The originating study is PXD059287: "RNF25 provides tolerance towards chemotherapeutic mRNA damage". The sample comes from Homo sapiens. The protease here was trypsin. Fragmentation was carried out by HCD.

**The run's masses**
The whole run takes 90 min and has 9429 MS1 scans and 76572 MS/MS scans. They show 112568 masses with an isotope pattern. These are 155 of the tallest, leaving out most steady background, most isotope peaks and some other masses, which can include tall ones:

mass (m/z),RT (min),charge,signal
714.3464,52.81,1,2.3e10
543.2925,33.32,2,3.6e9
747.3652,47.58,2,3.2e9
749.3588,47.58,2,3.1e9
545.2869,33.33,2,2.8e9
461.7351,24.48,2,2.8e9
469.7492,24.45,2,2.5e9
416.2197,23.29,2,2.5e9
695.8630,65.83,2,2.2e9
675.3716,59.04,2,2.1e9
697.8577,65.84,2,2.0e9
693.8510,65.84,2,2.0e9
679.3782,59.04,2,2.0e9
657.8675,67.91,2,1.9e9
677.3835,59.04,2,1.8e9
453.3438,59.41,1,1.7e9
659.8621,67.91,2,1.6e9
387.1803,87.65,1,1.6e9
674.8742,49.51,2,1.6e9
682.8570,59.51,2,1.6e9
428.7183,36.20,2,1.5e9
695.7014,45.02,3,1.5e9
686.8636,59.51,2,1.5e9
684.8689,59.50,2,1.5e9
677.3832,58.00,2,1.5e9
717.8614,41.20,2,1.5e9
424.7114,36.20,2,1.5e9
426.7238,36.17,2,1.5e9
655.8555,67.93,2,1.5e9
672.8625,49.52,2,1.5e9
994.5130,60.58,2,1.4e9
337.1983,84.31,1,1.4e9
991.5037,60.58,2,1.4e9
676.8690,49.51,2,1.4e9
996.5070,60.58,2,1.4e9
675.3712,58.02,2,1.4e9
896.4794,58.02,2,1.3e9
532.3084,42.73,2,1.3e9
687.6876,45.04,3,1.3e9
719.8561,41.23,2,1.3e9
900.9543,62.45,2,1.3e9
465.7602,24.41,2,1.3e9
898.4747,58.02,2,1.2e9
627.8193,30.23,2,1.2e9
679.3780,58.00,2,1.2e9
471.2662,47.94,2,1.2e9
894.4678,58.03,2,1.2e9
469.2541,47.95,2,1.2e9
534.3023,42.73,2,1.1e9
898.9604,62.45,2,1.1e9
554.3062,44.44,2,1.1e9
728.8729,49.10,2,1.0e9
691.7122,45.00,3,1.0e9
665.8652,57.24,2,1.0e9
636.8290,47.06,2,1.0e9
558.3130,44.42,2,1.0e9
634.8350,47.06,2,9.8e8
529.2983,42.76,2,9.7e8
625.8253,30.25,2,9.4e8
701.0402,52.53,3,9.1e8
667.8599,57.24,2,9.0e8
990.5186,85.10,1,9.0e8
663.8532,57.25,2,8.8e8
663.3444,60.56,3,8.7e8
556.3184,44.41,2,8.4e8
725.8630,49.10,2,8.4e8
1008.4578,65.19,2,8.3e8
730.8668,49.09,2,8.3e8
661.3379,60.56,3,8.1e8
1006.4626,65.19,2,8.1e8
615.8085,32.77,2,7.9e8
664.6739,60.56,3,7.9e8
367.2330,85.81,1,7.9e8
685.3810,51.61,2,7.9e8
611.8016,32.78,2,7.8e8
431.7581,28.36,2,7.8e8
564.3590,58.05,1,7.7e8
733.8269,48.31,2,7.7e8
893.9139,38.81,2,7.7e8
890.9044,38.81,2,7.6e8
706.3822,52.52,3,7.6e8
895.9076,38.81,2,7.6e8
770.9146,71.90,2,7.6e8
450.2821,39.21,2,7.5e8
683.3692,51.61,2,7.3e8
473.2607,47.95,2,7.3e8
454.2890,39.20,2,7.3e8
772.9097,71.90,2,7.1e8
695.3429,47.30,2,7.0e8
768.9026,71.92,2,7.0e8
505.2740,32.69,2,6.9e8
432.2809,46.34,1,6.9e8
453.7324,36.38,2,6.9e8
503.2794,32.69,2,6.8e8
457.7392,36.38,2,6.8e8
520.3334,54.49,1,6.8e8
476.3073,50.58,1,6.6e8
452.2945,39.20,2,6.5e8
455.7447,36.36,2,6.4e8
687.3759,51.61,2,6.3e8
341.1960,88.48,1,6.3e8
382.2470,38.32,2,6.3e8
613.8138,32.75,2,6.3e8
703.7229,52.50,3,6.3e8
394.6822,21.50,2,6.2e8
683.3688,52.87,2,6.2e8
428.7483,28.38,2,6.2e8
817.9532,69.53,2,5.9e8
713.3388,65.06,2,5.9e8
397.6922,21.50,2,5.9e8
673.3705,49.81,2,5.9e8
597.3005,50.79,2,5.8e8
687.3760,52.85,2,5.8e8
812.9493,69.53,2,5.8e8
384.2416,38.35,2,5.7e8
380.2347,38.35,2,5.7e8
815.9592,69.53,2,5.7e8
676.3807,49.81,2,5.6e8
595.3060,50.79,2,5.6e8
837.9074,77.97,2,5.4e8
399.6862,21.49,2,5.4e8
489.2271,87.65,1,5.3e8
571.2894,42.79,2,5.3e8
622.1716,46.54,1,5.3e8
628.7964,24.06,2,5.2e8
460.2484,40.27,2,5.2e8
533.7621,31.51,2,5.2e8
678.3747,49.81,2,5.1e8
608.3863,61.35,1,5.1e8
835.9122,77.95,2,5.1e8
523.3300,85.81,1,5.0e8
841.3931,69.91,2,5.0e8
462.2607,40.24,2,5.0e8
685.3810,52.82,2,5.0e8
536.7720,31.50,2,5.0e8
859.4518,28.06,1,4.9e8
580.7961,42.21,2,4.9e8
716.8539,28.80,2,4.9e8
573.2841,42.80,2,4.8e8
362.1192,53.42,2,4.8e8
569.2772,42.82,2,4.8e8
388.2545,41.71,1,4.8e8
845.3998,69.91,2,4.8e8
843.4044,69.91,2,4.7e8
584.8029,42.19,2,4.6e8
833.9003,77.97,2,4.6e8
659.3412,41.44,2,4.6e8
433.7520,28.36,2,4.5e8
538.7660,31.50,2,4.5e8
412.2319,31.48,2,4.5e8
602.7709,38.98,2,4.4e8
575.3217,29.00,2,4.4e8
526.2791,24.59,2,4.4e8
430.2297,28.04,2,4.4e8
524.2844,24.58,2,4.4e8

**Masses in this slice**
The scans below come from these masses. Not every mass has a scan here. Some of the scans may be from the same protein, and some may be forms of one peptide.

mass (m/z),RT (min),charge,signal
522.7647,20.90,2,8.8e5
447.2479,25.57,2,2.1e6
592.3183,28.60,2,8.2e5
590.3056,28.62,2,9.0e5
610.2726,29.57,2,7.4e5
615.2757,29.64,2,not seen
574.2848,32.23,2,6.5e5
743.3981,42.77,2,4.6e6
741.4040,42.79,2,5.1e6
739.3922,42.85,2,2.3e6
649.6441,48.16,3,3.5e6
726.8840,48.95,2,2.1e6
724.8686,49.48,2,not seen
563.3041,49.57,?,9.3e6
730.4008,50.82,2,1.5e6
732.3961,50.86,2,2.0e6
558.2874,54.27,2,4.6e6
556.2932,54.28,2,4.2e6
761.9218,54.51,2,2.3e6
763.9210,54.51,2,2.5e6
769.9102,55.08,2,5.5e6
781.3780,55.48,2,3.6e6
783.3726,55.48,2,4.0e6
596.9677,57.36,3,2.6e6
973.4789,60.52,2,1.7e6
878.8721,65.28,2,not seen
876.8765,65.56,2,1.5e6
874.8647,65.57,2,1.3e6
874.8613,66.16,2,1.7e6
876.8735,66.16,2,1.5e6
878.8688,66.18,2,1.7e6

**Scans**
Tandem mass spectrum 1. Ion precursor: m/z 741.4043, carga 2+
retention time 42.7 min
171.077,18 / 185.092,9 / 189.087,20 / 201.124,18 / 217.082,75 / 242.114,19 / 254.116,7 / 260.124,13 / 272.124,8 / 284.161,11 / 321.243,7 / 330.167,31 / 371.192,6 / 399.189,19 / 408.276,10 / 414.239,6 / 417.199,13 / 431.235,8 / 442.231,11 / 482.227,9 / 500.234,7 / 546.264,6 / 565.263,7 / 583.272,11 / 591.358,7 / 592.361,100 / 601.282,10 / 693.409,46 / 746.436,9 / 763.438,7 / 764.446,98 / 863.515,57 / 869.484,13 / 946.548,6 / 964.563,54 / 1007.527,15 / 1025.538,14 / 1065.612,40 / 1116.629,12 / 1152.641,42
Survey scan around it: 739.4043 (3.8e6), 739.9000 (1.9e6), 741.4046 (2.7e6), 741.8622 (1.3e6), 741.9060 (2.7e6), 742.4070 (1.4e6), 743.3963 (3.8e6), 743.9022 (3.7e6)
Proposed peptide: TDLSTTVATPSSGLK(+4)
Confidence: confident, 99%
Source protein: Histone-lysine N-methyltransferase 2A (KMT2A, Q03164)
Ion assignments:
m/z 185.09: PS internal
m/z 189.09: a2
m/z 201.12: LS internal
m/z 217.08: b2
m/z 254.12: PSS-H2O internal
m/z 272.12: PSS internal
m/z 321.24: y3
m/z 330.17: b3
m/z 399.19: b4-H2O
m/z 408.28: y4
m/z 417.20: b4
m/z 442.23: PSSGL internal
m/z 500.23: b5-H2O
m/z 592.36: y6
m/z 601.28: b6-H2O
m/z 693.41: y7
m/z 746.44: y8-H2O
m/z 764.45: y8
m/z 863.52: y9
m/z 946.55: y10-H2O
m/z 964.56: y10
m/z 1065.61: y11
m/z 1152.64: y12

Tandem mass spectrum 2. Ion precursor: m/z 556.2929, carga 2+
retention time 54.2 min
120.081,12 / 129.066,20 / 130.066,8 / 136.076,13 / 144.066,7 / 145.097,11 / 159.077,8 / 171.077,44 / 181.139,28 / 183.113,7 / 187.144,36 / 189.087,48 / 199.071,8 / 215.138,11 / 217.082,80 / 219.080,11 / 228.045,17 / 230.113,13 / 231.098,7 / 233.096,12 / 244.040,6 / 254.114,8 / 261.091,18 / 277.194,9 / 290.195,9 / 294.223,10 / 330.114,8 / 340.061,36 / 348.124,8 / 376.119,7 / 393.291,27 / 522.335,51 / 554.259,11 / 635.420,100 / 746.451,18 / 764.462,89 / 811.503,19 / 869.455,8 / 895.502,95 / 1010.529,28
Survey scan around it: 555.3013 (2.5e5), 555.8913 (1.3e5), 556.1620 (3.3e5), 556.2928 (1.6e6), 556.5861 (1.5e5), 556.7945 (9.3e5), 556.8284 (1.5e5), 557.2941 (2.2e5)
Proposed peptide: TDMELEVLR(+6)
Confidence: confident, 99%
Source protein: Xaa-Pro dipeptidase (PEPD, P12955)
Ion assignments:
m/z 181.14: y1
m/z 189.09: a2
m/z 199.07: b2-H2O
m/z 217.08: b2
m/z 233.10: ME-CO internal
m/z 261.09: ME internal
m/z 277.19: y2-NH3
m/z 294.22: y2
m/z 330.11: b3-H2O
m/z 348.12: b3
m/z 376.12: DME internal
m/z 393.29: y3
m/z 522.34: y4
m/z 635.42: y5
m/z 746.45: y6-H2O
m/z 764.46: y6
m/z 895.50: y7
m/z 1010.53: y8

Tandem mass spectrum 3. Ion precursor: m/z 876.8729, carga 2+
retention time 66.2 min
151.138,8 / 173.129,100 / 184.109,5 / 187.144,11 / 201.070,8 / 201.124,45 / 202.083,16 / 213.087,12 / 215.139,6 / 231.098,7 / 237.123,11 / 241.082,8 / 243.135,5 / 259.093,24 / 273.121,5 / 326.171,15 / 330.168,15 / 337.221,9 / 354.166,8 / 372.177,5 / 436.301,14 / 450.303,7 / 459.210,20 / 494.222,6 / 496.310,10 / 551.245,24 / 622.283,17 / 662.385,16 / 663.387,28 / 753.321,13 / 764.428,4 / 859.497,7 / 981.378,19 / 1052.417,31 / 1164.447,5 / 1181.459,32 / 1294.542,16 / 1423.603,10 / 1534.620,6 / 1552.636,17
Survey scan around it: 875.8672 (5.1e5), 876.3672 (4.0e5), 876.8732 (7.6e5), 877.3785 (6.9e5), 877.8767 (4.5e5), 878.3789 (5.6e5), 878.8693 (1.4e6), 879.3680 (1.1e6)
Proposed peptide: TVEEIEAC[+125.0477]MAGC[+125.0477]DK[+4.0251]
Confidence: probable, 90%
Source protein: Xaa-Pro dipeptidase (PEPD, P12955)
Ion assignments:
m/z 151.14: y1
m/z 173.13: a2
m/z 201.12: b2
m/z 215.14: EI-CO internal
m/z 231.10: EE-CO internal
m/z 241.08: EE-H2O internal
m/z 243.14: EI internal
m/z 259.09: EE internal
m/z 330.17: b3
m/z 354.17: EEI-H2O internal
m/z 372.18: EEI internal
m/z 459.21: b4
m/z 494.22: y3
m/z 551.25: y4
m/z 622.28: y5
m/z 753.32: y6
m/z 981.38: y7
m/z 1052.42: y8
m/z 1181.46: y9
m/z 1294.54: y10
m/z 1534.62: y12-H2O
m/z 1552.64: y12

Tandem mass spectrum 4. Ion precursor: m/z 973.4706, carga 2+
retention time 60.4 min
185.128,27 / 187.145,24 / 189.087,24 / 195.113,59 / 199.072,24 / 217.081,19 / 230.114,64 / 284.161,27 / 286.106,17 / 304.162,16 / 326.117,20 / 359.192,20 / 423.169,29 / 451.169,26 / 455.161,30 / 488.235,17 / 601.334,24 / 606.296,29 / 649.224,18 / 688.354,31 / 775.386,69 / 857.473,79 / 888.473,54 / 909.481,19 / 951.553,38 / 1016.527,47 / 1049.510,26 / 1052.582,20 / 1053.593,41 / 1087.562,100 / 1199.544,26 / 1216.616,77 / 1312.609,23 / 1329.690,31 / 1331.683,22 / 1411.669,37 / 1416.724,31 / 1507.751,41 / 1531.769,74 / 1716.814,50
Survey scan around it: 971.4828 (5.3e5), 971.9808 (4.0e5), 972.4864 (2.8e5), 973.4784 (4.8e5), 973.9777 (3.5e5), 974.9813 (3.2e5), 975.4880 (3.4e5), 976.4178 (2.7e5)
Proposed peptide: TQGQDSLEAQLSSLESSR(+10)
Confidence: confident, 99%
Source protein: Histone-lysine N-methyltransferase 2A (KMT2A, Q03164)
Ion assignments:
m/z 185.13: y1
m/z 189.09: ES-CO internal
m/z 199.07: ES-H2O internal
m/z 217.08: ES internal
m/z 230.11: b2
m/z 359.19: y3
m/z 488.24: y4
m/z 688.35: y6
m/z 775.39: y7
m/z 888.47: y8
m/z 1016.53: y9
m/z 1087.56: y10
m/z 1216.62: y11
m/z 1329.69: y12
m/z 1416.72: y13
m/z 1531.77: y14
m/z 1716.81: y16

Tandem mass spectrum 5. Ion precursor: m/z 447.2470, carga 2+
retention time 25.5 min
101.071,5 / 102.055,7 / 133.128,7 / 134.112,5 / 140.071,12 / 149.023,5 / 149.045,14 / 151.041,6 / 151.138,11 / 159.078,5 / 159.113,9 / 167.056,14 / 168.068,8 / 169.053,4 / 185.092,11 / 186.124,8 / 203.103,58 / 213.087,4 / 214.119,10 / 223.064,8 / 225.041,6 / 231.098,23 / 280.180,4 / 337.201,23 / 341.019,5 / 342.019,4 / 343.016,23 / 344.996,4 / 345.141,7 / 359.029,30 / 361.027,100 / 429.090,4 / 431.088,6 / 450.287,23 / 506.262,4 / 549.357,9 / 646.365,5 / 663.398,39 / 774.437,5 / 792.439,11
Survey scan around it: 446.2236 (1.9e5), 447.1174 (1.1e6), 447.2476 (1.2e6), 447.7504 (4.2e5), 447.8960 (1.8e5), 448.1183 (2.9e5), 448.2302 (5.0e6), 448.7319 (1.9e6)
Proposed peptide: TENDK(+8)IR(+10)
Confidence: probable, 90%
Source protein: Neuronal-specific septin-3 (SEPTIN3, Q9UH03)
Ion assignments:
m/z 102.06: imm(E)
m/z 203.10: a2
m/z 213.09: b2-H2O
m/z 231.10: b2
m/z 345.14: b3
m/z 549.36: y4
m/z 646.37: y5-NH3
m/z 663.40: y5
m/z 774.44: y6-H2O
m/z 792.44: y6

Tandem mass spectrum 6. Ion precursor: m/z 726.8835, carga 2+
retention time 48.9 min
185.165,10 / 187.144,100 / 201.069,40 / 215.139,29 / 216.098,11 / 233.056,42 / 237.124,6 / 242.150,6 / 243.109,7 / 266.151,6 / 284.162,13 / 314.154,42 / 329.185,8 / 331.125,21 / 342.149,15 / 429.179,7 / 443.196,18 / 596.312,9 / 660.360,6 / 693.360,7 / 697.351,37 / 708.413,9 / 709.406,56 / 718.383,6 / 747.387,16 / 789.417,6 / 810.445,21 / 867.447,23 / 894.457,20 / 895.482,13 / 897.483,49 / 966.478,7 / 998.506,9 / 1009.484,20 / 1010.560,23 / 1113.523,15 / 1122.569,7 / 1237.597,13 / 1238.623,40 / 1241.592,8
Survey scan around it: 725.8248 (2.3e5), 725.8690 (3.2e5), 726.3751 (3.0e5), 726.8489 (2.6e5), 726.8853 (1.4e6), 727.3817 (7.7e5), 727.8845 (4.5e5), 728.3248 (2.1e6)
Proposed peptide: TLC[+125.0477]LSTPSSSTVK[+4.0251]
Confidence: probable, 85%
Other contenders: another sequence or form [unlikely, 15%]
Source protein: Histone-lysine N-methyltransferase 2A (KMT2A, Q03164)
Ion assignments:
m/z 187.14: a2
m/z 215.14: b2
m/z 314.15: LC[+125.0477]-CO internal
m/z 342.15: LC[+125.0477] internal
m/z 429.18: C[+125.0477]LS internal
m/z 443.20: b3
m/z 709.41: y7
m/z 810.45: y8
m/z 897.48: y9
m/z 1010.56: y10
m/z 1238.62: y11

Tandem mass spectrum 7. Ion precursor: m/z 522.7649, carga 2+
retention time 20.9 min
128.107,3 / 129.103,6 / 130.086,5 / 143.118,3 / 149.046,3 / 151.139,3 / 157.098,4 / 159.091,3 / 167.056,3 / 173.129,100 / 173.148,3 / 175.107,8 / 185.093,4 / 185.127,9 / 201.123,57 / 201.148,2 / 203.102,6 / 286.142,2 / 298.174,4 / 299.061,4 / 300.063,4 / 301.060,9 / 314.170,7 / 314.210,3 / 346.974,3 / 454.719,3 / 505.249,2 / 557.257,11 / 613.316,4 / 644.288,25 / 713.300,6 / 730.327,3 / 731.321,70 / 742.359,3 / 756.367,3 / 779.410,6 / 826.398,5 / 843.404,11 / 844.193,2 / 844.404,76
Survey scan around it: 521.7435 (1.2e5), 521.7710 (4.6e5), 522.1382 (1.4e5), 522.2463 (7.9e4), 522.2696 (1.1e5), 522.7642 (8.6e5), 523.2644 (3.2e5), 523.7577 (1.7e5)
Proposed peptide: TVISSGGEER(+10)
Confidence: confident, 99%
Source protein: Histone-lysine N-methyltransferase 2A (KMT2A, Q03164)
Ion assignments:
m/z 173.13: a2
m/z 185.13: y1
m/z 201.12: b2
m/z 314.17: y2
m/z 314.21: b3
m/z 557.26: y5
m/z 644.29: y6
m/z 731.32: y7
m/z 826.40: y8-H2O
m/z 844.40: y8

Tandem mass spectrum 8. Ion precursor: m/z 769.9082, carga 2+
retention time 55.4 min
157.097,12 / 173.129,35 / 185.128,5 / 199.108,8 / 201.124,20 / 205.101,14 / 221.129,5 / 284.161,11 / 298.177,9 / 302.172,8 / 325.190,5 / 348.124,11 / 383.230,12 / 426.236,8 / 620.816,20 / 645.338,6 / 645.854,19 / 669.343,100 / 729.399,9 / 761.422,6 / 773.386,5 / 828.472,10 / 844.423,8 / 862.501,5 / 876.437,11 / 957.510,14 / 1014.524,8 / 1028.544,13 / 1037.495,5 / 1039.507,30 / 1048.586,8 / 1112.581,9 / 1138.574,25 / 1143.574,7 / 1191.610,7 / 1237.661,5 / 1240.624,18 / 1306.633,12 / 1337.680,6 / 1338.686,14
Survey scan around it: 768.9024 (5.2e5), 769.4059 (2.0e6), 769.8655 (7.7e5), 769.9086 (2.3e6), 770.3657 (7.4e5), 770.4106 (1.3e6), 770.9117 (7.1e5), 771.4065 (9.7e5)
Proposed peptide: TVTVVYDDSTGLIR
Confidence: probable, 90%
Source protein: Glutamate receptor ionotropic, kainate 2 (GRIK2, Q13002)
Ion assignments:
m/z 173.13: a2
m/z 201.12: b2
m/z 284.16: b3-H2O
m/z 302.17: b3
m/z 383.23: b4-H2O
m/z 761.42: y7
m/z 876.44: y8
m/z 1039.51: y9
m/z 1138.57: y10
m/z 1237.66: y11
m/z 1338.69: y12

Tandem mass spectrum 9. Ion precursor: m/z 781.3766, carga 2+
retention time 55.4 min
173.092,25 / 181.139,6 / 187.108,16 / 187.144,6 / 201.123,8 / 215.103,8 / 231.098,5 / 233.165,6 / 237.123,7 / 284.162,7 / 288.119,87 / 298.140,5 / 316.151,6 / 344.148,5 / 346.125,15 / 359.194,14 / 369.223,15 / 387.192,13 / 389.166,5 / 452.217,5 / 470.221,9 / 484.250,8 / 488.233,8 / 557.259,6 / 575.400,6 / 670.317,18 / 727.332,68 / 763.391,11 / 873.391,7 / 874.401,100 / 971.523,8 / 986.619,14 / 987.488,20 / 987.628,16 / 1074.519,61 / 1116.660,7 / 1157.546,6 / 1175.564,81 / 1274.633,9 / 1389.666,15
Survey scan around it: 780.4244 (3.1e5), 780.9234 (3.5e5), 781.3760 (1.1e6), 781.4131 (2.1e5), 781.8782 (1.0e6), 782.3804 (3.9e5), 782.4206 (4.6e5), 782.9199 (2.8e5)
Proposed peptide: TADVTSLFGGEDTSR(+6)
Confidence: confident, 99%
Source protein: Phosphatidylinositol 4-phosphate 3-kinase C2 domain-containing subunit alpha (PIK3C2A, O00443)
Ion assignments:
m/z 173.09: b2
m/z 181.14: y1
m/z 187.11: DV-CO internal
m/z 201.12: VT internal
m/z 215.10: DV internal
m/z 288.12: b3
m/z 298.14: DVT-H2O internal
m/z 316.15: DVT internal
m/z 346.13: EDT internal
m/z 359.19: a4
m/z 369.22: y3
m/z 387.19: b4
m/z 470.22: b5-H2O
m/z 484.25: y4
m/z 488.23: b5
m/z 557.26: b6-H2O
m/z 670.32: y6
m/z 727.33: y7
m/z 874.40: y8
m/z 987.49: y9
m/z 1074.52: y10
m/z 1157.55: y11-H2O
m/z 1175.56: y11
m/z 1274.63: y12
m/z 1389.67: y13

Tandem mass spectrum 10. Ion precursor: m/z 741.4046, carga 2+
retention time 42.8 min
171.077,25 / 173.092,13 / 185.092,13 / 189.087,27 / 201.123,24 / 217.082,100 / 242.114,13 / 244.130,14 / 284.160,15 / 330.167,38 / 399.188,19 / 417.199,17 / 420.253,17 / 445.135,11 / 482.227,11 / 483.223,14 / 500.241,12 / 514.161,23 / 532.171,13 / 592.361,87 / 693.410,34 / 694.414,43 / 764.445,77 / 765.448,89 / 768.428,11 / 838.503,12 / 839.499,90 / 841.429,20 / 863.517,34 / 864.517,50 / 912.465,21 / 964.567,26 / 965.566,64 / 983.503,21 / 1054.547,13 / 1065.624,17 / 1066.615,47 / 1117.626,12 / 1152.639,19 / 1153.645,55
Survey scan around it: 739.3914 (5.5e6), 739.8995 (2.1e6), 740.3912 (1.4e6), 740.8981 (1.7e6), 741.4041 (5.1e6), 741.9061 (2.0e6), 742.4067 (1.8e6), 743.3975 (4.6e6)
Same precursor as scan 1 and at about the same time. The peaks in common include that scan's b4, y6, y7, y8, y9, y10, y11 and y12.
Proposed peptide: TDLSTTVATPSSGLK(+4)
Confidence: confident, 99%
Source protein: Histone-lysine N-methyltransferase 2A (KMT2A, Q03164)
Ion assignments:
m/z 173.09: AT internal
m/z 185.09: PS internal
m/z 189.09: a2
m/z 201.12: LS internal
m/z 217.08: b2
m/z 330.17: b3
m/z 399.19: b4-H2O
m/z 417.20: b4
m/z 500.24: b5-H2O
m/z 592.36: y6
m/z 693.41: y7
m/z 764.45: y8
m/z 863.52: y9
m/z 964.57: y10
m/z 1065.62: y11
m/z 1152.64: y12

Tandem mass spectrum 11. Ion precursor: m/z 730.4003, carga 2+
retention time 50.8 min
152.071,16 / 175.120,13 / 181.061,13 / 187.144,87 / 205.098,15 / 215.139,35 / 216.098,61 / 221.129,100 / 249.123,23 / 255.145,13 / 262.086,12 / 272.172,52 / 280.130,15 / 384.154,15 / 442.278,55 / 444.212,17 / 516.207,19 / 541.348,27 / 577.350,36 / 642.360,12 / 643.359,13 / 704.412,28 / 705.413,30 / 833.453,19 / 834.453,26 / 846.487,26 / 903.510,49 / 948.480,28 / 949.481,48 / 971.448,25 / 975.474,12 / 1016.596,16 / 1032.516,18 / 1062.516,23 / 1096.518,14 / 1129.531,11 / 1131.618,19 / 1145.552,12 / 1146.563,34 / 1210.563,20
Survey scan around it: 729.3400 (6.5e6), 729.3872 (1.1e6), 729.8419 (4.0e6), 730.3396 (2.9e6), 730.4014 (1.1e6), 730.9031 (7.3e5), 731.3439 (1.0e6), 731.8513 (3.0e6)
Proposed peptide: TNLDLGPTAPSLEK(+4)
Confidence: probable, 90%
Source protein: Histone-lysine N-methyltransferase 2A (KMT2A, Q03164)
Ion assignments:
m/z 216.10: b2
m/z 444.21: b4
m/z 577.35: y5
m/z 846.49: y8
m/z 903.51: y9
m/z 1016.60: y10
m/z 1131.62: y11

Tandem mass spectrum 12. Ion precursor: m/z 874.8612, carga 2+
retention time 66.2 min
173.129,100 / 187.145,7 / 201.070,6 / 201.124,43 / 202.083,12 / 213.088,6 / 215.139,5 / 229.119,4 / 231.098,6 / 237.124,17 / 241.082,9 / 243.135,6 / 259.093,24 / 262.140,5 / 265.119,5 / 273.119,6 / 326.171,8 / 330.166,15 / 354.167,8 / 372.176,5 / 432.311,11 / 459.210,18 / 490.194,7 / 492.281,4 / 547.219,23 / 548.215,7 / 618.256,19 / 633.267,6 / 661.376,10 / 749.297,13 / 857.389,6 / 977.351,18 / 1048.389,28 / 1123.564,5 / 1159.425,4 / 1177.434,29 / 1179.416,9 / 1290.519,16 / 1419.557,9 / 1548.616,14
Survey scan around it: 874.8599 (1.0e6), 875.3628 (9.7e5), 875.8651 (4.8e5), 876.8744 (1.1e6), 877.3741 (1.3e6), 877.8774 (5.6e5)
Against scan 3, the neutral mass is about 4.02 Da lighter. Recurring here: scan 3's b2, b3 and b4. Moved by the same mass: that scan's y3 to 490.19, y4 to 547.22, y5 to 618.26, y6 to 749.30, y7 to 977.35.
Proposed peptide: TVEEIEAC[+125.0477]MAGC[+125.0477]DK
Confidence: probable, 90%
Source protein: Xaa-Pro dipeptidase (PEPD, P12955)
Ion assignments:
m/z 173.13: a2
m/z 201.12: b2
m/z 215.14: EI-CO internal
m/z 229.12: VE internal
m/z 231.10: EE-CO internal
m/z 241.08: EE-H2O internal
m/z 243.14: EI internal
m/z 259.09: EE internal
m/z 262.14: y2
m/z 330.17: b3
m/z 354.17: EEI-H2O internal
m/z 372.18: EEI internal
m/z 459.21: b4
m/z 490.19: y3
m/z 547.22: y4
m/z 618.26: y5
m/z 749.30: y6
m/z 977.35: y7
m/z 1048.39: y8
m/z 1159.43: y9-H2O
m/z 1177.43: y9
m/z 1290.52: y10
m/z 1419.56: y11
m/z 1548.62: y12

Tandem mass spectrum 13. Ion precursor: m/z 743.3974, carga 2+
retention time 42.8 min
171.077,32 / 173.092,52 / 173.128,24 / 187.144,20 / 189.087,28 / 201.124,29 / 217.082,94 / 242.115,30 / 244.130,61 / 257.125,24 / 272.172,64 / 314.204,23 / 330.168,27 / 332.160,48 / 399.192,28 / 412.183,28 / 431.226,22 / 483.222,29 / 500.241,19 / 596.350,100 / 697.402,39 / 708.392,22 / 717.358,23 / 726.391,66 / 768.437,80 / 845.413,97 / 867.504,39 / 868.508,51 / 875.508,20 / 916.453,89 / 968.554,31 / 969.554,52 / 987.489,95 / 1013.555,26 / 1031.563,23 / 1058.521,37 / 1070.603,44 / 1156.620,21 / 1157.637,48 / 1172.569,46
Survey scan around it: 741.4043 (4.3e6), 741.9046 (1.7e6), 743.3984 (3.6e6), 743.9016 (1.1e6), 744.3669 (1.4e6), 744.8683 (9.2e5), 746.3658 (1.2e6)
Compared with scan 10, this peptide measures about 3.99 Da heavier. Recurring here: scan 10's b2 and b3. Moved by the same mass: that scan's y6 to 596.35, y7 to 697.40, y8 to 768.44, y9 to 867.50, y10 to 968.55.
Proposed peptide: TDLSTTVATPSSGLK(+8)
Confidence: confident, 99%
Source protein: Histone-lysine N-methyltransferase 2A (KMT2A, Q03164)
Ion assignments:
m/z 189.09: a2
m/z 217.08: b2
m/z 330.17: b3
m/z 399.19: b4-H2O
m/z 500.24: b5-H2O
m/z 596.35: y6
m/z 697.40: y7
m/z 768.44: y8
m/z 867.50: y9
m/z 968.55: y10
m/z 987.49: b10
m/z 1156.62: y12

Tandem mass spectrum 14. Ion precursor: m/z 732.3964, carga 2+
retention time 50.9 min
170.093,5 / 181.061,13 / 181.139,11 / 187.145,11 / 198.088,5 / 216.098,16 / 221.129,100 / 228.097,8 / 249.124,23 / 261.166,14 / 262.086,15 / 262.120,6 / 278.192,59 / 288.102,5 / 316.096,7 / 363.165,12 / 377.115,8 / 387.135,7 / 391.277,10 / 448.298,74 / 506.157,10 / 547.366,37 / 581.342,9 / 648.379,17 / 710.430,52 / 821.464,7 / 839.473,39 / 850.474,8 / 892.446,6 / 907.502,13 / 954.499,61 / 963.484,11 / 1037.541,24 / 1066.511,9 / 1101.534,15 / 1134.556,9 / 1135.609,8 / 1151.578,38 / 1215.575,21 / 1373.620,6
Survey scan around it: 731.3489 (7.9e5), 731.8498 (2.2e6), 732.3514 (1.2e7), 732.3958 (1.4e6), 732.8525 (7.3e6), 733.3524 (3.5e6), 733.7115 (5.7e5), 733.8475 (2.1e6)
Compared with scan 11, the neutral mass is about 3.99 Da heavier. Recurring here: scan 11's b2. Moved by the same mass: that scan's y5 to 581.34, y8 to 850.47, y9 to 907.50, y11 to 1135.61.
Proposed peptide: TNLDLGPTAPSLEK(+8)
Confidence: likely, 80%
Other contenders: another sequence or form [unlikely, 20%]
Source protein: Histone-lysine N-methyltransferase 2A (KMT2A, Q03164), if the peptide is right
Ion assignments:
m/z 198.09: b2-H2O
m/z 216.10: b2
m/z 581.34: y5
m/z 850.47: y8
m/z 907.50: y9
m/z 963.48: b10-NH3
m/z 1135.61: y11

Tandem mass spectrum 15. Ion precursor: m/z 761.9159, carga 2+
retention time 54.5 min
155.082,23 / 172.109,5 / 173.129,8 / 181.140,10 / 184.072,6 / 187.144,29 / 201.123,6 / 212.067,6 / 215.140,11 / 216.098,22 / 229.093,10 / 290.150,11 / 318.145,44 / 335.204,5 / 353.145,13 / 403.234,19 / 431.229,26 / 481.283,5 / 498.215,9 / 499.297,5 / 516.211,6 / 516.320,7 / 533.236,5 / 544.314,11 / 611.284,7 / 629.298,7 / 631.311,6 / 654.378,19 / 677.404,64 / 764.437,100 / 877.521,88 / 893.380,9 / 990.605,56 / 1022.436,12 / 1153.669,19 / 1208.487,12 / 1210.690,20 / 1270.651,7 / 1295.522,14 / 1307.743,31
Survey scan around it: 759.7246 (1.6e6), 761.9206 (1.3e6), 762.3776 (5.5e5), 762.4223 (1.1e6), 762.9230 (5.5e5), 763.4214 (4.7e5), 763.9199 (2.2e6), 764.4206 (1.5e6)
Proposed peptide: TNPGYLLSPVTAQR(+6)
Confidence: confident, 98%
Source protein: Phosphatidylinositol 4-phosphate 3-kinase C2 domain-containing subunit alpha (PIK3C2A, O00443)
Ion assignments:
m/z 155.08: PG internal
m/z 173.13: LS-CO internal
m/z 181.14: y1
m/z 201.12: LS internal
m/z 216.10: b2
m/z 318.15: PGY internal
m/z 353.15: b4-NH3
m/z 431.23: PGYL internal
m/z 481.28: y4
m/z 516.21: b5-NH3
m/z 533.24: b5
m/z 544.31: PGYLL internal
m/z 629.30: b6-NH3
m/z 654.38: y12^2
m/z 677.40: y6
m/z 764.44: y7
m/z 877.52: y8
m/z 990.61: y9
m/z 1153.67: y10
m/z 1210.69: y11
m/z 1307.74: y12

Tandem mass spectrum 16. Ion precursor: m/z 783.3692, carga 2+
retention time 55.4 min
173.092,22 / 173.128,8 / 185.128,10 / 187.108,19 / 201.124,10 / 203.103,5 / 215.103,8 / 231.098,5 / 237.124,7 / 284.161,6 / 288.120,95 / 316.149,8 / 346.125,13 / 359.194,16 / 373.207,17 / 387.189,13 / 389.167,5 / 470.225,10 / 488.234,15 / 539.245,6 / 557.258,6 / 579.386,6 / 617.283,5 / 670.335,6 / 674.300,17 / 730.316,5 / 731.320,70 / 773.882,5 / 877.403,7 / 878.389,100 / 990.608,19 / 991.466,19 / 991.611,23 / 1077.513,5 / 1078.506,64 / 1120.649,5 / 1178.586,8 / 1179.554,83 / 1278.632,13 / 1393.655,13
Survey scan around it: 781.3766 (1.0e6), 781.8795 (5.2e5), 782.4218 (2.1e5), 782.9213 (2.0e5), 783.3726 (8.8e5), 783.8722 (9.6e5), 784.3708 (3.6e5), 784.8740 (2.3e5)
Relative to scan 9, the neutral mass is about 3.99 Da heavier. Recurring here: that scan's b2, b3, b4 and b5. Moved by the same mass: that scan's y1 to 185.13, y3 to 373.21, y6 to 674.30, y7 to 731.32, y8 to 878.39.
Proposed peptide: TADVTSLFGGEDTSR(+10)
Confidence: confident, 99%
Source protein: Phosphatidylinositol 4-phosphate 3-kinase C2 domain-containing subunit alpha (PIK3C2A, O00443)
Ion assignments:
m/z 173.09: b2
m/z 173.13: VT-CO internal
m/z 185.13: y1
m/z 187.11: DV-CO internal
m/z 201.12: VT internal
m/z 215.10: DV internal
m/z 288.12: b3
m/z 316.15: DVT internal
m/z 346.13: EDT internal
m/z 359.19: a4
m/z 373.21: y3
m/z 387.19: b4
m/z 470.23: b5-H2O
m/z 488.23: b5
m/z 557.26: b6-H2O
m/z 617.28: y5
m/z 670.34: b7-H2O
m/z 674.30: y6
m/z 731.32: y7
m/z 878.39: y8
m/z 991.47: y9
m/z 1078.51: b11
m/z 1179.55: y11
m/z 1278.63: y12
m/z 1393.66: y13

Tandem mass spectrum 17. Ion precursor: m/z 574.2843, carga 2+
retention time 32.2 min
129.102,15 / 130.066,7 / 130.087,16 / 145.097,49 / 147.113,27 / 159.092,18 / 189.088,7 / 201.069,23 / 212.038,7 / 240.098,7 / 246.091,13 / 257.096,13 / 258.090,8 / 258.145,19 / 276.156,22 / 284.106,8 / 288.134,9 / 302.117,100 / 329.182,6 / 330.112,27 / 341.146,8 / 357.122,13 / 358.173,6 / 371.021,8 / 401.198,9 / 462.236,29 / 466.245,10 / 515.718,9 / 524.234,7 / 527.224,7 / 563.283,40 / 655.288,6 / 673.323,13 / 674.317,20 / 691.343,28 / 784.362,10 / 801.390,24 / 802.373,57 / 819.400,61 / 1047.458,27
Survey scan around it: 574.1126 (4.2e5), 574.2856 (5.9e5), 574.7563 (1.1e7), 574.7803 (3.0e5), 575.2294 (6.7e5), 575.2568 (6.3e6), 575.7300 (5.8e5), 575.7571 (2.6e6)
Proposed peptide: SEPQYFSSAK(+4)
Confidence: possible, 40%
Other contenders: NSNNALAWEK as its M+1 isotope [unlikely, 15%]; another sequence or form [possible, 45%]
Source protein: Histone-lysine N-methyltransferase 2A (KMT2A, Q03164), if the peptide is right
Ion assignments for the first candidate:
m/z 189.09: a2
m/z 466.25: y8^2

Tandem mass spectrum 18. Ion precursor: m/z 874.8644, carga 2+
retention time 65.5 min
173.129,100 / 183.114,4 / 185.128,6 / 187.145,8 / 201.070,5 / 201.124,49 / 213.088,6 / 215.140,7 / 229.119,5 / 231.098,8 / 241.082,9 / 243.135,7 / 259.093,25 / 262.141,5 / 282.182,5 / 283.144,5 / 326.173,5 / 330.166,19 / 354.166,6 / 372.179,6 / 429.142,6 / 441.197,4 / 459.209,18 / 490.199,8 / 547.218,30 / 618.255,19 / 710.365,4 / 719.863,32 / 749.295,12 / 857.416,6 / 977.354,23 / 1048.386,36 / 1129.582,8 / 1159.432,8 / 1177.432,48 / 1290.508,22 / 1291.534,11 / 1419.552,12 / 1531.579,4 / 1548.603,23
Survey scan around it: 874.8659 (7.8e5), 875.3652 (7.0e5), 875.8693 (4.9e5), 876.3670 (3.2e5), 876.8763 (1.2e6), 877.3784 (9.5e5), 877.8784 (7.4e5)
The same precursor as scan 12. The peaks in common include that scan's y5, y6, y7, y8, y9, y10, y11 and y12.
Proposed peptide: TVEEIEAC[+125.0477]MAGC[+125.0477]DK
Confidence: probable, 90%
Source protein: Xaa-Pro dipeptidase (PEPD, P12955)
Ion assignments:
m/z 173.13: a2
m/z 183.11: b2-H2O
m/z 201.12: b2
m/z 215.14: EI-CO internal
m/z 229.12: VE internal
m/z 231.10: EE-CO internal
m/z 241.08: EE-H2O internal
m/z 243.14: EI internal
m/z 259.09: EE internal
m/z 262.14: y2
m/z 330.17: b3
m/z 354.17: EEI-H2O internal
m/z 372.18: EEI internal
m/z 429.14: EAC[+125.0477] internal
m/z 441.20: b4-H2O
m/z 459.21: b4
m/z 490.20: y3
m/z 547.22: y4
m/z 618.26: y5
m/z 749.30: y6
m/z 977.35: y7
m/z 1048.39: y8
m/z 1159.43: y9-H2O
m/z 1177.43: y9
m/z 1290.51: y10
m/z 1419.55: y11
m/z 1531.58: y12-NH3
m/z 1548.60: y12

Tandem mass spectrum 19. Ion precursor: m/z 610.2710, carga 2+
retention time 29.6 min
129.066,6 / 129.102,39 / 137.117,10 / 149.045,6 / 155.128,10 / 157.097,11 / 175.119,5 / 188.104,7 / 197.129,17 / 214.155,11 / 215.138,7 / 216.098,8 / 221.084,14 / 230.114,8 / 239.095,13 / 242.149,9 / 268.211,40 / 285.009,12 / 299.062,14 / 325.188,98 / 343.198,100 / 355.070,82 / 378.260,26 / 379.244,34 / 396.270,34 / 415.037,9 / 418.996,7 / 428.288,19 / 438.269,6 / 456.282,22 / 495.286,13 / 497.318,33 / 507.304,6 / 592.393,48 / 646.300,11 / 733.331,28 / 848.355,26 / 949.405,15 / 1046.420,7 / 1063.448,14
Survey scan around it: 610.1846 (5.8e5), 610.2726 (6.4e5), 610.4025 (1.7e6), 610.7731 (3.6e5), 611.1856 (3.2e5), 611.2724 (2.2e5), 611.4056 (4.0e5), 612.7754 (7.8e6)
Proposed peptide: GVNTDSGSVC[+125.0477]R
Confidence: probable, 90%
Source protein: Xaa-Pro dipeptidase (PEPD, P12955)
Ion assignments:
m/z 129.10: a2
m/z 157.10: b2
m/z 175.12: y1
m/z 646.30: y5
m/z 733.33: y6
m/z 848.36: y7
m/z 949.41: y8
m/z 1046.42: y9-NH3
m/z 1063.45: y9

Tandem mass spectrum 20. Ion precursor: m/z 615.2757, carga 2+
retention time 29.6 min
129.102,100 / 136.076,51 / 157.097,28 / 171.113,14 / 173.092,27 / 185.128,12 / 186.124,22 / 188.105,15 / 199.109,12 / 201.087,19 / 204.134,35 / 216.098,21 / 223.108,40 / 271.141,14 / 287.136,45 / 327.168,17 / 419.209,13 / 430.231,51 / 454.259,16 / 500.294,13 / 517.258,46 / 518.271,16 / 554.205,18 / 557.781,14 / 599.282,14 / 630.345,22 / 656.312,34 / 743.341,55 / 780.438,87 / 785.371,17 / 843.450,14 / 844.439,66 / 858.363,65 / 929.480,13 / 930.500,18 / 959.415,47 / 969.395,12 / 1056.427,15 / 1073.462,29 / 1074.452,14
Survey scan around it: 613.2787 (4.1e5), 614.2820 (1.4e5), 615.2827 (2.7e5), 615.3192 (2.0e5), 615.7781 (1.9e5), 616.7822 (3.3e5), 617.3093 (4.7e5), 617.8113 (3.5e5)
Against scan 19, this peptide measures about 10.01 Da heavier. The peaks in common include that scan's b2. Moved by the same mass: that scan's y1 to 185.13, y5 to 656.31, y6 to 743.34, y7 to 858.36, y8 to 959.42.
Proposed peptide: GVNTDSGSVC[+125.0477]R[+10.0083]
Confidence: probable, 90%
Source protein: Xaa-Pro dipeptidase (PEPD, P12955)
Ion assignments:
m/z 129.10: a2
m/z 157.10: b2
m/z 185.13: y1
m/z 271.14: b3
m/z 599.28: y4
m/z 656.31: y5
m/z 743.34: y6
m/z 858.36: y7
m/z 959.42: y8
m/z 1056.43: y9-NH3
m/z 1073.46: y9

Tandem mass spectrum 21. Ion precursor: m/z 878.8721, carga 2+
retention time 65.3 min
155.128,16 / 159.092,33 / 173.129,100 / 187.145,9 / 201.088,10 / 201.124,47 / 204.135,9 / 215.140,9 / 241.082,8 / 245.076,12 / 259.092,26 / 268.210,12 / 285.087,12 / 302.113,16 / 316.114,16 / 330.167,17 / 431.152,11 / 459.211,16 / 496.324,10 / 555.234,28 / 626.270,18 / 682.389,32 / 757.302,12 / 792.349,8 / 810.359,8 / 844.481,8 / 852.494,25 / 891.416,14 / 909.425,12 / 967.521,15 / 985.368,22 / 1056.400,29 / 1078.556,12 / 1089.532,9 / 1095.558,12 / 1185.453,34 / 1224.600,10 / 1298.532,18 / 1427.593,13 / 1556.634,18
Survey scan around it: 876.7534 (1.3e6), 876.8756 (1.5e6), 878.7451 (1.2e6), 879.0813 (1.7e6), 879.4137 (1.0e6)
Relative to scan 18, the neutral mass is about 8.02 Da heavier. Recurring here: that scan's b2, b3 and b4. Moved by the same mass: that scan's y4 to 555.23, y5 to 626.27, y6 to 757.30, y7 to 985.37, y8 to 1056.40.
Proposed peptide: TVEEIEAC[+125.0477]MAGC[+125.0477]DK[+8.0142]
Confidence: probable, 90%
Source protein: Xaa-Pro dipeptidase (PEPD, P12955)
Ion assignments:
m/z 155.13: y1
m/z 173.13: a2
m/z 201.09: EA internal
m/z 201.12: b2
m/z 241.08: EE-H2O internal
m/z 259.09: EE internal
m/z 330.17: b3
m/z 459.21: b4
m/z 555.23: y4
m/z 626.27: y5
m/z 757.30: y6
m/z 985.37: y7
m/z 1056.40: y8
m/z 1185.45: y9
m/z 1298.53: y10
m/z 1427.59: y11
m/z 1556.63: y12

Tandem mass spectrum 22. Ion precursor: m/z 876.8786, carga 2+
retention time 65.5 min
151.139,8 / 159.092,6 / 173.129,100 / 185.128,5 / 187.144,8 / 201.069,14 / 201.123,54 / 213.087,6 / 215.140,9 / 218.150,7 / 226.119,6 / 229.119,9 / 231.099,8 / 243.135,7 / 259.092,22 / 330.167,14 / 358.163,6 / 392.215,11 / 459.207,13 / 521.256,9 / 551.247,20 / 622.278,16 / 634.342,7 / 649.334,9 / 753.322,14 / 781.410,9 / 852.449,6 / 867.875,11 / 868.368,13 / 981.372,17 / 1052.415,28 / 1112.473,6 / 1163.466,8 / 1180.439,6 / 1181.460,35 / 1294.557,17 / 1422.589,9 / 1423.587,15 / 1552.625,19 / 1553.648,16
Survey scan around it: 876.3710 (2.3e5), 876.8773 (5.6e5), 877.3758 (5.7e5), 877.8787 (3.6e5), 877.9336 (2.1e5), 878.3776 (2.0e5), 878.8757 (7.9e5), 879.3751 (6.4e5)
The same precursor as scan 3. Recurring here: that scan's y4, y5, y6, y7, y8, y9, y10 and y12.
Proposed peptide: TVEEIEAC[+125.0477]MAGC[+125.0477]DK[+4.0251]
Confidence: probable, 90%
Source protein: Xaa-Pro dipeptidase (PEPD, P12955)
Ion assignments:
m/z 151.14: y1
m/z 173.13: a2
m/z 201.12: b2
m/z 215.14: EI-CO internal
m/z 229.12: VE internal
m/z 231.10: EE-CO internal
m/z 243.14: EI internal
m/z 259.09: EE internal
m/z 330.17: b3
m/z 358.16: VEE internal
m/z 459.21: b4
m/z 551.25: y4
m/z 622.28: y5
m/z 753.32: y6
m/z 867.88: parent-H2O^2
m/z 868.37: parent-NH3^2
m/z 981.37: y7
m/z 1052.42: y8
m/z 1163.47: y9-H2O
m/z 1181.46: y9
m/z 1294.56: y10
m/z 1423.59: y11
m/z 1552.63: y12

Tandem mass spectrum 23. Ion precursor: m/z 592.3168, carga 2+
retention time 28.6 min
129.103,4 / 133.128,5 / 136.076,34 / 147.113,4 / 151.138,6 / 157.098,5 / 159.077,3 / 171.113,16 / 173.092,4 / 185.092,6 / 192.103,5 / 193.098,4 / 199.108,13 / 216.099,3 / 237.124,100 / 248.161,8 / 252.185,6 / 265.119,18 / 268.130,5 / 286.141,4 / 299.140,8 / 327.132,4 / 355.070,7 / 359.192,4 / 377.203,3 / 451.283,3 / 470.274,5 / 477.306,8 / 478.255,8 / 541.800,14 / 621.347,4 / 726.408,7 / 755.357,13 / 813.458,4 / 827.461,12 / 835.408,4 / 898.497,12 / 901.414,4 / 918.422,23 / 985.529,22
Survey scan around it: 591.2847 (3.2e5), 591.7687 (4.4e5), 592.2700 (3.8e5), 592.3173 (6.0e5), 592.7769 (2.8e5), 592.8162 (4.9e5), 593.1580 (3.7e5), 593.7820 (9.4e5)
Proposed peptide: TPSATFQQATK(+4)
Confidence: confident, 99%
Source protein: Histone-lysine N-methyltransferase 2A (KMT2A, Q03164)
Ion assignments:
m/z 133.13: y1-H2O
m/z 151.14: y1
m/z 171.11: a2
m/z 199.11: b2
m/z 252.19: y2
m/z 268.13: b3-H2O
m/z 286.14: b3
m/z 451.28: y4
m/z 541.80: y10^2
m/z 726.41: y6
m/z 827.46: y7
m/z 898.50: y8
m/z 985.53: y9

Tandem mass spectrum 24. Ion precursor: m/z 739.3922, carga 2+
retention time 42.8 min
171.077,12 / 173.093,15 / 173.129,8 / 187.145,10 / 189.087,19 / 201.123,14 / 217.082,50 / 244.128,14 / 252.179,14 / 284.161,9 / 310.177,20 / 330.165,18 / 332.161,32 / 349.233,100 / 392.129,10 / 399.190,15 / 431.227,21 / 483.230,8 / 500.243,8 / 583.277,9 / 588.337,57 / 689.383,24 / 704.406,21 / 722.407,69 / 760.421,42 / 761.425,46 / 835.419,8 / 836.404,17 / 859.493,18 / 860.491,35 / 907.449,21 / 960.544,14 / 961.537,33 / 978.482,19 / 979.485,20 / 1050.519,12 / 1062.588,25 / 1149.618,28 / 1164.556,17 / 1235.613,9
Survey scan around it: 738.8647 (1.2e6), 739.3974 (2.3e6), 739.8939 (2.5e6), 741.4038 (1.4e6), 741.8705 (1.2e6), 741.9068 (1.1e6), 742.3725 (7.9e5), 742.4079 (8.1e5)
Compared with scan 1, this peptide measures about 4.02 Da lighter. Shared peaks include that scan's b2 and b3. Moved by the same mass: that scan's y6 to 588.34, y7 to 689.38, y8 to 760.42, y9 to 859.49, y10 to 960.54.
Proposed peptide: TDLSTTVATPSSGLK
Confidence: confident, 99%
Source protein: Histone-lysine N-methyltransferase 2A (KMT2A, Q03164)
Ion assignments:
m/z 189.09: a2
m/z 217.08: b2
m/z 330.17: b3
m/z 399.19: b4-H2O
m/z 588.34: y6
m/z 689.38: y7
m/z 760.42: y8
m/z 859.49: y9
m/z 960.54: y10

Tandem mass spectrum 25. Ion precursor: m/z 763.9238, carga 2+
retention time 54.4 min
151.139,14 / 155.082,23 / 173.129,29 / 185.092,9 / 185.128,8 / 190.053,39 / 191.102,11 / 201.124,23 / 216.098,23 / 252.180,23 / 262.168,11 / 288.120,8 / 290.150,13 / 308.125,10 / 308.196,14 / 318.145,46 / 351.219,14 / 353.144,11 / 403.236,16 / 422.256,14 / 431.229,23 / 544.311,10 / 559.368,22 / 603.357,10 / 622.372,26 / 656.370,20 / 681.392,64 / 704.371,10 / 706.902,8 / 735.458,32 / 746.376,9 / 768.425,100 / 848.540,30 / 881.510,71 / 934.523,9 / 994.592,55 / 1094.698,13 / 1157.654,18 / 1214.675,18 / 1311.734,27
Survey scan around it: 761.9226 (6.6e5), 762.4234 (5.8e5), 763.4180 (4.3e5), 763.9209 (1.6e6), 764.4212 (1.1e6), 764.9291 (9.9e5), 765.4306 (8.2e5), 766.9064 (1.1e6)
Against scan 15, the neutral mass is about 4.02 Da heavier. Recurring here: scan 15's b2. Moved by the same mass, divided by the ion's charge: that scan's y12 to 1311.73, y12^2 to 656.37.
Proposed peptide: TNPGYLLSPVTAQR(+10)
Confidence: probable, 90%
Source protein: Phosphatidylinositol 4-phosphate 3-kinase C2 domain-containing subunit alpha (PIK3C2A, O00443)
Ion assignments:
m/z 155.08: PG internal
m/z 173.13: LS-CO internal
m/z 185.09: SP internal
m/z 185.13: y1
m/z 201.12: LS internal
m/z 216.10: b2
m/z 318.15: PGY internal
m/z 353.14: b4-NH3
m/z 431.23: PGYL internal
m/z 544.31: PGYLL internal
m/z 656.37: y12^2
m/z 681.39: y6
m/z 768.43: y7
m/z 881.51: y8
m/z 994.59: y9
m/z 1157.65: y10
m/z 1214.68: y11
m/z 1311.73: y12

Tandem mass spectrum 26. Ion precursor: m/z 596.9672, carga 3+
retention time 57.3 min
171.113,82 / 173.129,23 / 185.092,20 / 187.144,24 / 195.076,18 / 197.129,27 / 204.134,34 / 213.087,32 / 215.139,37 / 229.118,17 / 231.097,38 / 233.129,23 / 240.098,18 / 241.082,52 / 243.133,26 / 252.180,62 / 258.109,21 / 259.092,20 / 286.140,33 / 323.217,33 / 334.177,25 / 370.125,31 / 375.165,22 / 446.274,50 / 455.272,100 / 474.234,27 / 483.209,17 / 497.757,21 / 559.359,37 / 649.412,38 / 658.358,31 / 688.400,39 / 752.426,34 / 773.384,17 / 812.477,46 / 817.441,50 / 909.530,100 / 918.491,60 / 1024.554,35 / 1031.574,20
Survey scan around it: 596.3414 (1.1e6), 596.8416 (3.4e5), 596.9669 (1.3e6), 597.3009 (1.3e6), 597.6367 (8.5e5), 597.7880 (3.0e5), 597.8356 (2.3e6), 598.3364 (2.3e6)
Proposed peptide: EEEIEQLTEELK(gg)GK
Confidence: confident, 99%
Source protein: Structural maintenance of chromosomes protein 5 (SMC5, Q8IY18)
Ion assignments:
m/z 204.13: y2
m/z 231.10: a2
m/z 241.08: b2-H2O
m/z 259.09: b2
m/z 370.13: b3-H2O
m/z 446.27: y3
m/z 483.21: b4-H2O
m/z 559.36: y4
m/z 688.40: y5
m/z 817.44: y6
m/z 918.49: y7
m/z 1031.57: y8

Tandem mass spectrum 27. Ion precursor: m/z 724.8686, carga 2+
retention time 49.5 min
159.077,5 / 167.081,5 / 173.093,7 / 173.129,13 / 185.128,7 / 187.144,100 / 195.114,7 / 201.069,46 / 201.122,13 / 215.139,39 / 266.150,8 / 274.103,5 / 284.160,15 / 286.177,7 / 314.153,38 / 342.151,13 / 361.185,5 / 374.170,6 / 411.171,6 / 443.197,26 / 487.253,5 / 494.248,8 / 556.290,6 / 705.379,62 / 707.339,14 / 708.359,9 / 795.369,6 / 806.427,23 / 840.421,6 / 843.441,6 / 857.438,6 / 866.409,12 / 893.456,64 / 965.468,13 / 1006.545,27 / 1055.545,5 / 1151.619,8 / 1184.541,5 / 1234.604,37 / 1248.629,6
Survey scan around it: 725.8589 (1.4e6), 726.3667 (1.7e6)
Compared with scan 6, the neutral mass is about 4.03 Da lighter. Recurring here: scan 6's b2 and b3. Moved by the same mass: scan 6's y7 to 705.38, y8 to 806.43, y9 to 893.46, y10 to 1006.55, y11 to 1234.60.
Proposed peptide: TLC[+125.0477]LSTPSSSTVK
Confidence: probable, 90%
Source protein: Histone-lysine N-methyltransferase 2A (KMT2A, Q03164)
Ion assignments:
m/z 173.13: LS-CO internal
m/z 187.14: a2
m/z 201.12: LS internal
m/z 215.14: b2
m/z 314.15: LC[+125.0477]-CO internal
m/z 342.15: LC[+125.0477] internal
m/z 443.20: b3
m/z 705.38: y7
m/z 806.43: y8
m/z 893.46: y9
m/z 1006.55: y10
m/z 1234.60: y11
Probable second peptide in the scan: TTPSVVAFTADGER, 2+, precursor 725.86. Ions: y3 361.19, y7 795.37, y9 965.47, y12 1248.63

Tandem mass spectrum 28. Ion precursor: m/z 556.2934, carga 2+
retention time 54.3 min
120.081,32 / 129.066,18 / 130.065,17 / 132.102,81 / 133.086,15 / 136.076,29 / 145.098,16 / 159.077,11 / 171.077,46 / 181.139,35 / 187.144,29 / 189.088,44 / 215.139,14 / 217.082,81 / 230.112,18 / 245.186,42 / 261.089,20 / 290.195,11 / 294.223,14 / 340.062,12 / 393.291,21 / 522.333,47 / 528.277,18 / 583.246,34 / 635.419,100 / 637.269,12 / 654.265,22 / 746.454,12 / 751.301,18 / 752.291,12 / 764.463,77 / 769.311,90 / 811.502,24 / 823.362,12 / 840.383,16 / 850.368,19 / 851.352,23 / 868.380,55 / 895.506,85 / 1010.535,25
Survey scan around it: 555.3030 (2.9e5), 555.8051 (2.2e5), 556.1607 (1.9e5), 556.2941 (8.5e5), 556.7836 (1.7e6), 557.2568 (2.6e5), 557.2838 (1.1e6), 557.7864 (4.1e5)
Same precursor as scan 2 and at about the same time. The peaks in common include scan 2's y1, y2, y3, y4, y5, y6, y7 and y8.
Proposed peptide: TDMELEVLR(+6)
Confidence: confident, 99%
Source protein: Xaa-Pro dipeptidase (PEPD, P12955)
Ion assignments:
m/z 181.14: y1
m/z 189.09: a2
m/z 217.08: b2
m/z 261.09: ME internal
m/z 294.22: y2
m/z 393.29: y3
m/z 522.33: y4
m/z 635.42: y5
m/z 746.45: y6-H2O
m/z 764.46: y6
m/z 895.51: y7
m/z 1010.54: y8

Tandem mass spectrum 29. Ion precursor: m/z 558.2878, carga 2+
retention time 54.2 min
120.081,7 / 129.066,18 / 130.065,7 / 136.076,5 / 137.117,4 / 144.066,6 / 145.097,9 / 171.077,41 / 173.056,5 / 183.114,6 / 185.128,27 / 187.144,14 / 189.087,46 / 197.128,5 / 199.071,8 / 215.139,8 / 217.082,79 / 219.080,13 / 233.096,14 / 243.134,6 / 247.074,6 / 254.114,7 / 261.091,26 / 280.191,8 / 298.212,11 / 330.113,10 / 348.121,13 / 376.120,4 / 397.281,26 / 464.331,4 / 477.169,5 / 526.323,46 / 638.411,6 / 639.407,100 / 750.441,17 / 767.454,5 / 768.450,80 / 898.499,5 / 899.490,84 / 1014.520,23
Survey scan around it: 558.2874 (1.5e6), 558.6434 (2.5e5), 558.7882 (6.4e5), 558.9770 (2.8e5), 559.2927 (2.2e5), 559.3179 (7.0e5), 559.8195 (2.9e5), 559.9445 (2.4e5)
Compared with scan 28, the neutral mass is about 3.99 Da heavier. Recurring here: scan 28's b2. Moved by the same mass: that scan's y1 to 185.13, y2 to 298.21, y3 to 397.28, y4 to 526.32, y5 to 639.41.
Proposed peptide: TDMELEVLR(+10)
Confidence: confident, 99%
Source protein: Xaa-Pro dipeptidase (PEPD, P12955)
Ion assignments:
m/z 185.13: y1
m/z 189.09: a2
m/z 199.07: b2-H2O
m/z 215.14: EL-CO internal
m/z 217.08: b2
m/z 219.08: DM-CO internal
m/z 233.10: ME-CO internal
m/z 243.13: EL internal
m/z 247.07: DM internal
m/z 261.09: ME internal
m/z 298.21: y2
m/z 330.11: b3-H2O
m/z 348.12: b3
m/z 376.12: DME internal
m/z 397.28: y3
m/z 477.17: b4
m/z 526.32: y4
m/z 639.41: y5
m/z 750.44: y6-H2O
m/z 768.45: y6
m/z 899.49: y7
m/z 1014.52: y8

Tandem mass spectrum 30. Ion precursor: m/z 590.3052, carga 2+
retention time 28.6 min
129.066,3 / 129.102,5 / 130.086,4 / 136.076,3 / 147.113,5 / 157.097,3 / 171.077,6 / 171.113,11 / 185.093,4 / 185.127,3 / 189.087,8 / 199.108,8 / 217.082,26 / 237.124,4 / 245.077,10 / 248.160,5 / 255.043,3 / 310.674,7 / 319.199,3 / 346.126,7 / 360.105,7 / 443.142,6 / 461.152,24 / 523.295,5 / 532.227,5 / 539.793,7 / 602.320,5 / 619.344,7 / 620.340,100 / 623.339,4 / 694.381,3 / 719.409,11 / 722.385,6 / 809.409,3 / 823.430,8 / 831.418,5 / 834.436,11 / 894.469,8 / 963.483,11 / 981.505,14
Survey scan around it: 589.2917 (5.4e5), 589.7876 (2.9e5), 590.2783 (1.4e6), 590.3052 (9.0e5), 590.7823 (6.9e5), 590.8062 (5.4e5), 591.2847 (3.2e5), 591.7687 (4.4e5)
Relative to scan 23, this peptide measures about 4.02 Da lighter. The peaks in common include scan 23's b2. Moved by the same mass: scan 23's y1 to 147.11, y2 to 248.16, y6 to 722.39, y7 to 823.43, y8 to 894.47.
Proposed peptide: TPSATFQQATK
Confidence: confident, 99%
Source protein: Histone-lysine N-methyltransferase 2A (KMT2A, Q03164)
Ion assignments:
m/z 129.10: y1-H2O
m/z 130.09: y1-NH3
m/z 147.11: y1
m/z 171.11: a2
m/z 199.11: b2
m/z 248.16: y2
m/z 319.20: y3
m/z 722.39: y6
m/z 823.43: y7
m/z 894.47: y8
m/z 963.48: y9-H2O
m/z 981.51: y9

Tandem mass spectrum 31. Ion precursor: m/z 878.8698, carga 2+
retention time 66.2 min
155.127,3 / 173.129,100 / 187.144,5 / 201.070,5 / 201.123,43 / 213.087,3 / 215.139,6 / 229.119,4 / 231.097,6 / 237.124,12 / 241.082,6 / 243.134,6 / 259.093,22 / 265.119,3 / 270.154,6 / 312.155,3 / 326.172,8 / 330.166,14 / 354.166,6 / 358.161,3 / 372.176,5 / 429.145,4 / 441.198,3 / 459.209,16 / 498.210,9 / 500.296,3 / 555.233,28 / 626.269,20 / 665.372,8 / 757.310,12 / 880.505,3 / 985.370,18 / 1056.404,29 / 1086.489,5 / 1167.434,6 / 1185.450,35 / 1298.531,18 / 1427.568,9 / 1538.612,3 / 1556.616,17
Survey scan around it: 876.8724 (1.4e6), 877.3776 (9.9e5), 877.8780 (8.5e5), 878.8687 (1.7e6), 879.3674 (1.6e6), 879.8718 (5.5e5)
Same precursor as scan 21. Recurring here: scan 21's y5, y6, y7, y8, y9, y10, y11 and y12.
Proposed peptide: TVEEIEAC[+125.0477]MAGC[+125.0477]DK[+8.0142]
Confidence: probable, 90%
Source protein: Xaa-Pro dipeptidase (PEPD, P12955)
Ion assignments:
m/z 155.13: y1
m/z 173.13: a2
m/z 201.12: b2
m/z 215.14: EI-CO internal
m/z 229.12: VE internal
m/z 231.10: EE-CO internal
m/z 241.08: EE-H2O internal
m/z 243.13: EI internal
m/z 259.09: EE internal
m/z 270.15: y2
m/z 312.16: b3-H2O
m/z 330.17: b3
m/z 354.17: EEI-H2O internal
m/z 358.16: VEE internal
m/z 372.18: EEI internal
m/z 429.15: EAC[+125.0477] internal
m/z 441.20: b4-H2O
m/z 459.21: b4
m/z 498.21: y3
m/z 555.23: y4
m/z 626.27: y5
m/z 757.31: y6
m/z 985.37: y7
m/z 1056.40: y8
m/z 1167.43: y9-H2O
m/z 1185.45: y9
m/z 1298.53: y10
m/z 1427.57: y11
m/z 1538.61: y12-H2O
m/z 1556.62: y12

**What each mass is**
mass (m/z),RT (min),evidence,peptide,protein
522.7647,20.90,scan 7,TVISSGGEER(+10),KMT2A
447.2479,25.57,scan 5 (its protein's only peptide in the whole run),TENDK(+8)IR(+10),SEPTIN3 (rests on one peptide)
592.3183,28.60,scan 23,TPSATFQQATK(+4),KMT2A
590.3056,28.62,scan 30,TPSATFQQATK,KMT2A
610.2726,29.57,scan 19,GVNTDSGSVC[+125.0477]R,PEPD
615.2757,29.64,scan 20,GVNTDSGSVC[+125.0477]R[+10.0083],PEPD
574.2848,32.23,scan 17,SEPQYFSSAK(+4) (only a guess),"KMT2A, if the peptide is right"
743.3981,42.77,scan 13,TDLSTTVATPSSGLK(+8),KMT2A
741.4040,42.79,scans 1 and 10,TDLSTTVATPSSGLK(+4),KMT2A
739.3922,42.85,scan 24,TDLSTTVATPSSGLK,KMT2A
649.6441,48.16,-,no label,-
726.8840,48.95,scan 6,TLC[+125.0477]LSTPSSSTVK[+4.0251],KMT2A
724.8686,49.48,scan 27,TLC[+125.0477]LSTPSSSTVK,KMT2A
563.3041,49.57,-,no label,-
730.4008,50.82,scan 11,TNLDLGPTAPSLEK(+4),KMT2A
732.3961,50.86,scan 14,TNLDLGPTAPSLEK(+8) (uncertain),"KMT2A, if the peptide is right"
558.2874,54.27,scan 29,TDMELEVLR(+10),PEPD
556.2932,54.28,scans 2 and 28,TDMELEVLR(+6),PEPD
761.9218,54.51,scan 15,TNPGYLLSPVTAQR(+6),PIK3C2A
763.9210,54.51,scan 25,TNPGYLLSPVTAQR(+10),PIK3C2A
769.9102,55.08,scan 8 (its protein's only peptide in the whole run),TVTVVYDDSTGLIR,GRIK2 (rests on one peptide)
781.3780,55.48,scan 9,TADVTSLFGGEDTSR(+6),PIK3C2A
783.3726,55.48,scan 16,TADVTSLFGGEDTSR(+10),PIK3C2A
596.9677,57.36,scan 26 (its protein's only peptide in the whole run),EEEIEQLTEELK(gg)GK,SMC5 (rests on one peptide)
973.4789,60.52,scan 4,TQGQDSLEAQLSSLESSR(+10),KMT2A
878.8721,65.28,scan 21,TVEEIEAC[+125.0477]MAGC[+125.0477]DK[+8.0142],PEPD
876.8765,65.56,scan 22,TVEEIEAC[+125.0477]MAGC[+125.0477]DK[+4.0251],PEPD
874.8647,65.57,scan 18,TVEEIEAC[+125.0477]MAGC[+125.0477]DK,PEPD
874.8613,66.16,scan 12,TVEEIEAC[+125.0477]MAGC[+125.0477]DK,PEPD
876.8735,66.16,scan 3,TVEEIEAC[+125.0477]MAGC[+125.0477]DK[+4.0251],PEPD
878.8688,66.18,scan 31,TVEEIEAC[+125.0477]MAGC[+125.0477]DK[+8.0142],PEPD

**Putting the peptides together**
- Scans 1, 4, 6, 7, 10, 11, 13, 23, 24, 27 and 30: 6 peptides of Histone-lysine N-methyltransferase 2A (KMT2A, Q03164). These scans cover residues 259-269, 972-985, 988-1000, 2687-2696, 2791-2808 and 3205-3219 of its 3969 residues. Scans 14 and 17 may belong here too.
- Scans 2, 3, 12, 18, 19, 20, 21, 22, 28, 29 and 31: 3 peptides of Xaa-Pro dipeptidase (PEPD, P12955). These scans cover residues 149-159, 188-196 and 471-484 of its 493 residues.
- Scans 9, 15, 16 and 25: 2 peptides of Phosphatidylinositol 4-phosphate 3-kinase C2 domain-containing subunit alpha (PIK3C2A, O00443). These scans cover residues 402-415 and 614-628 of its 1686 residues.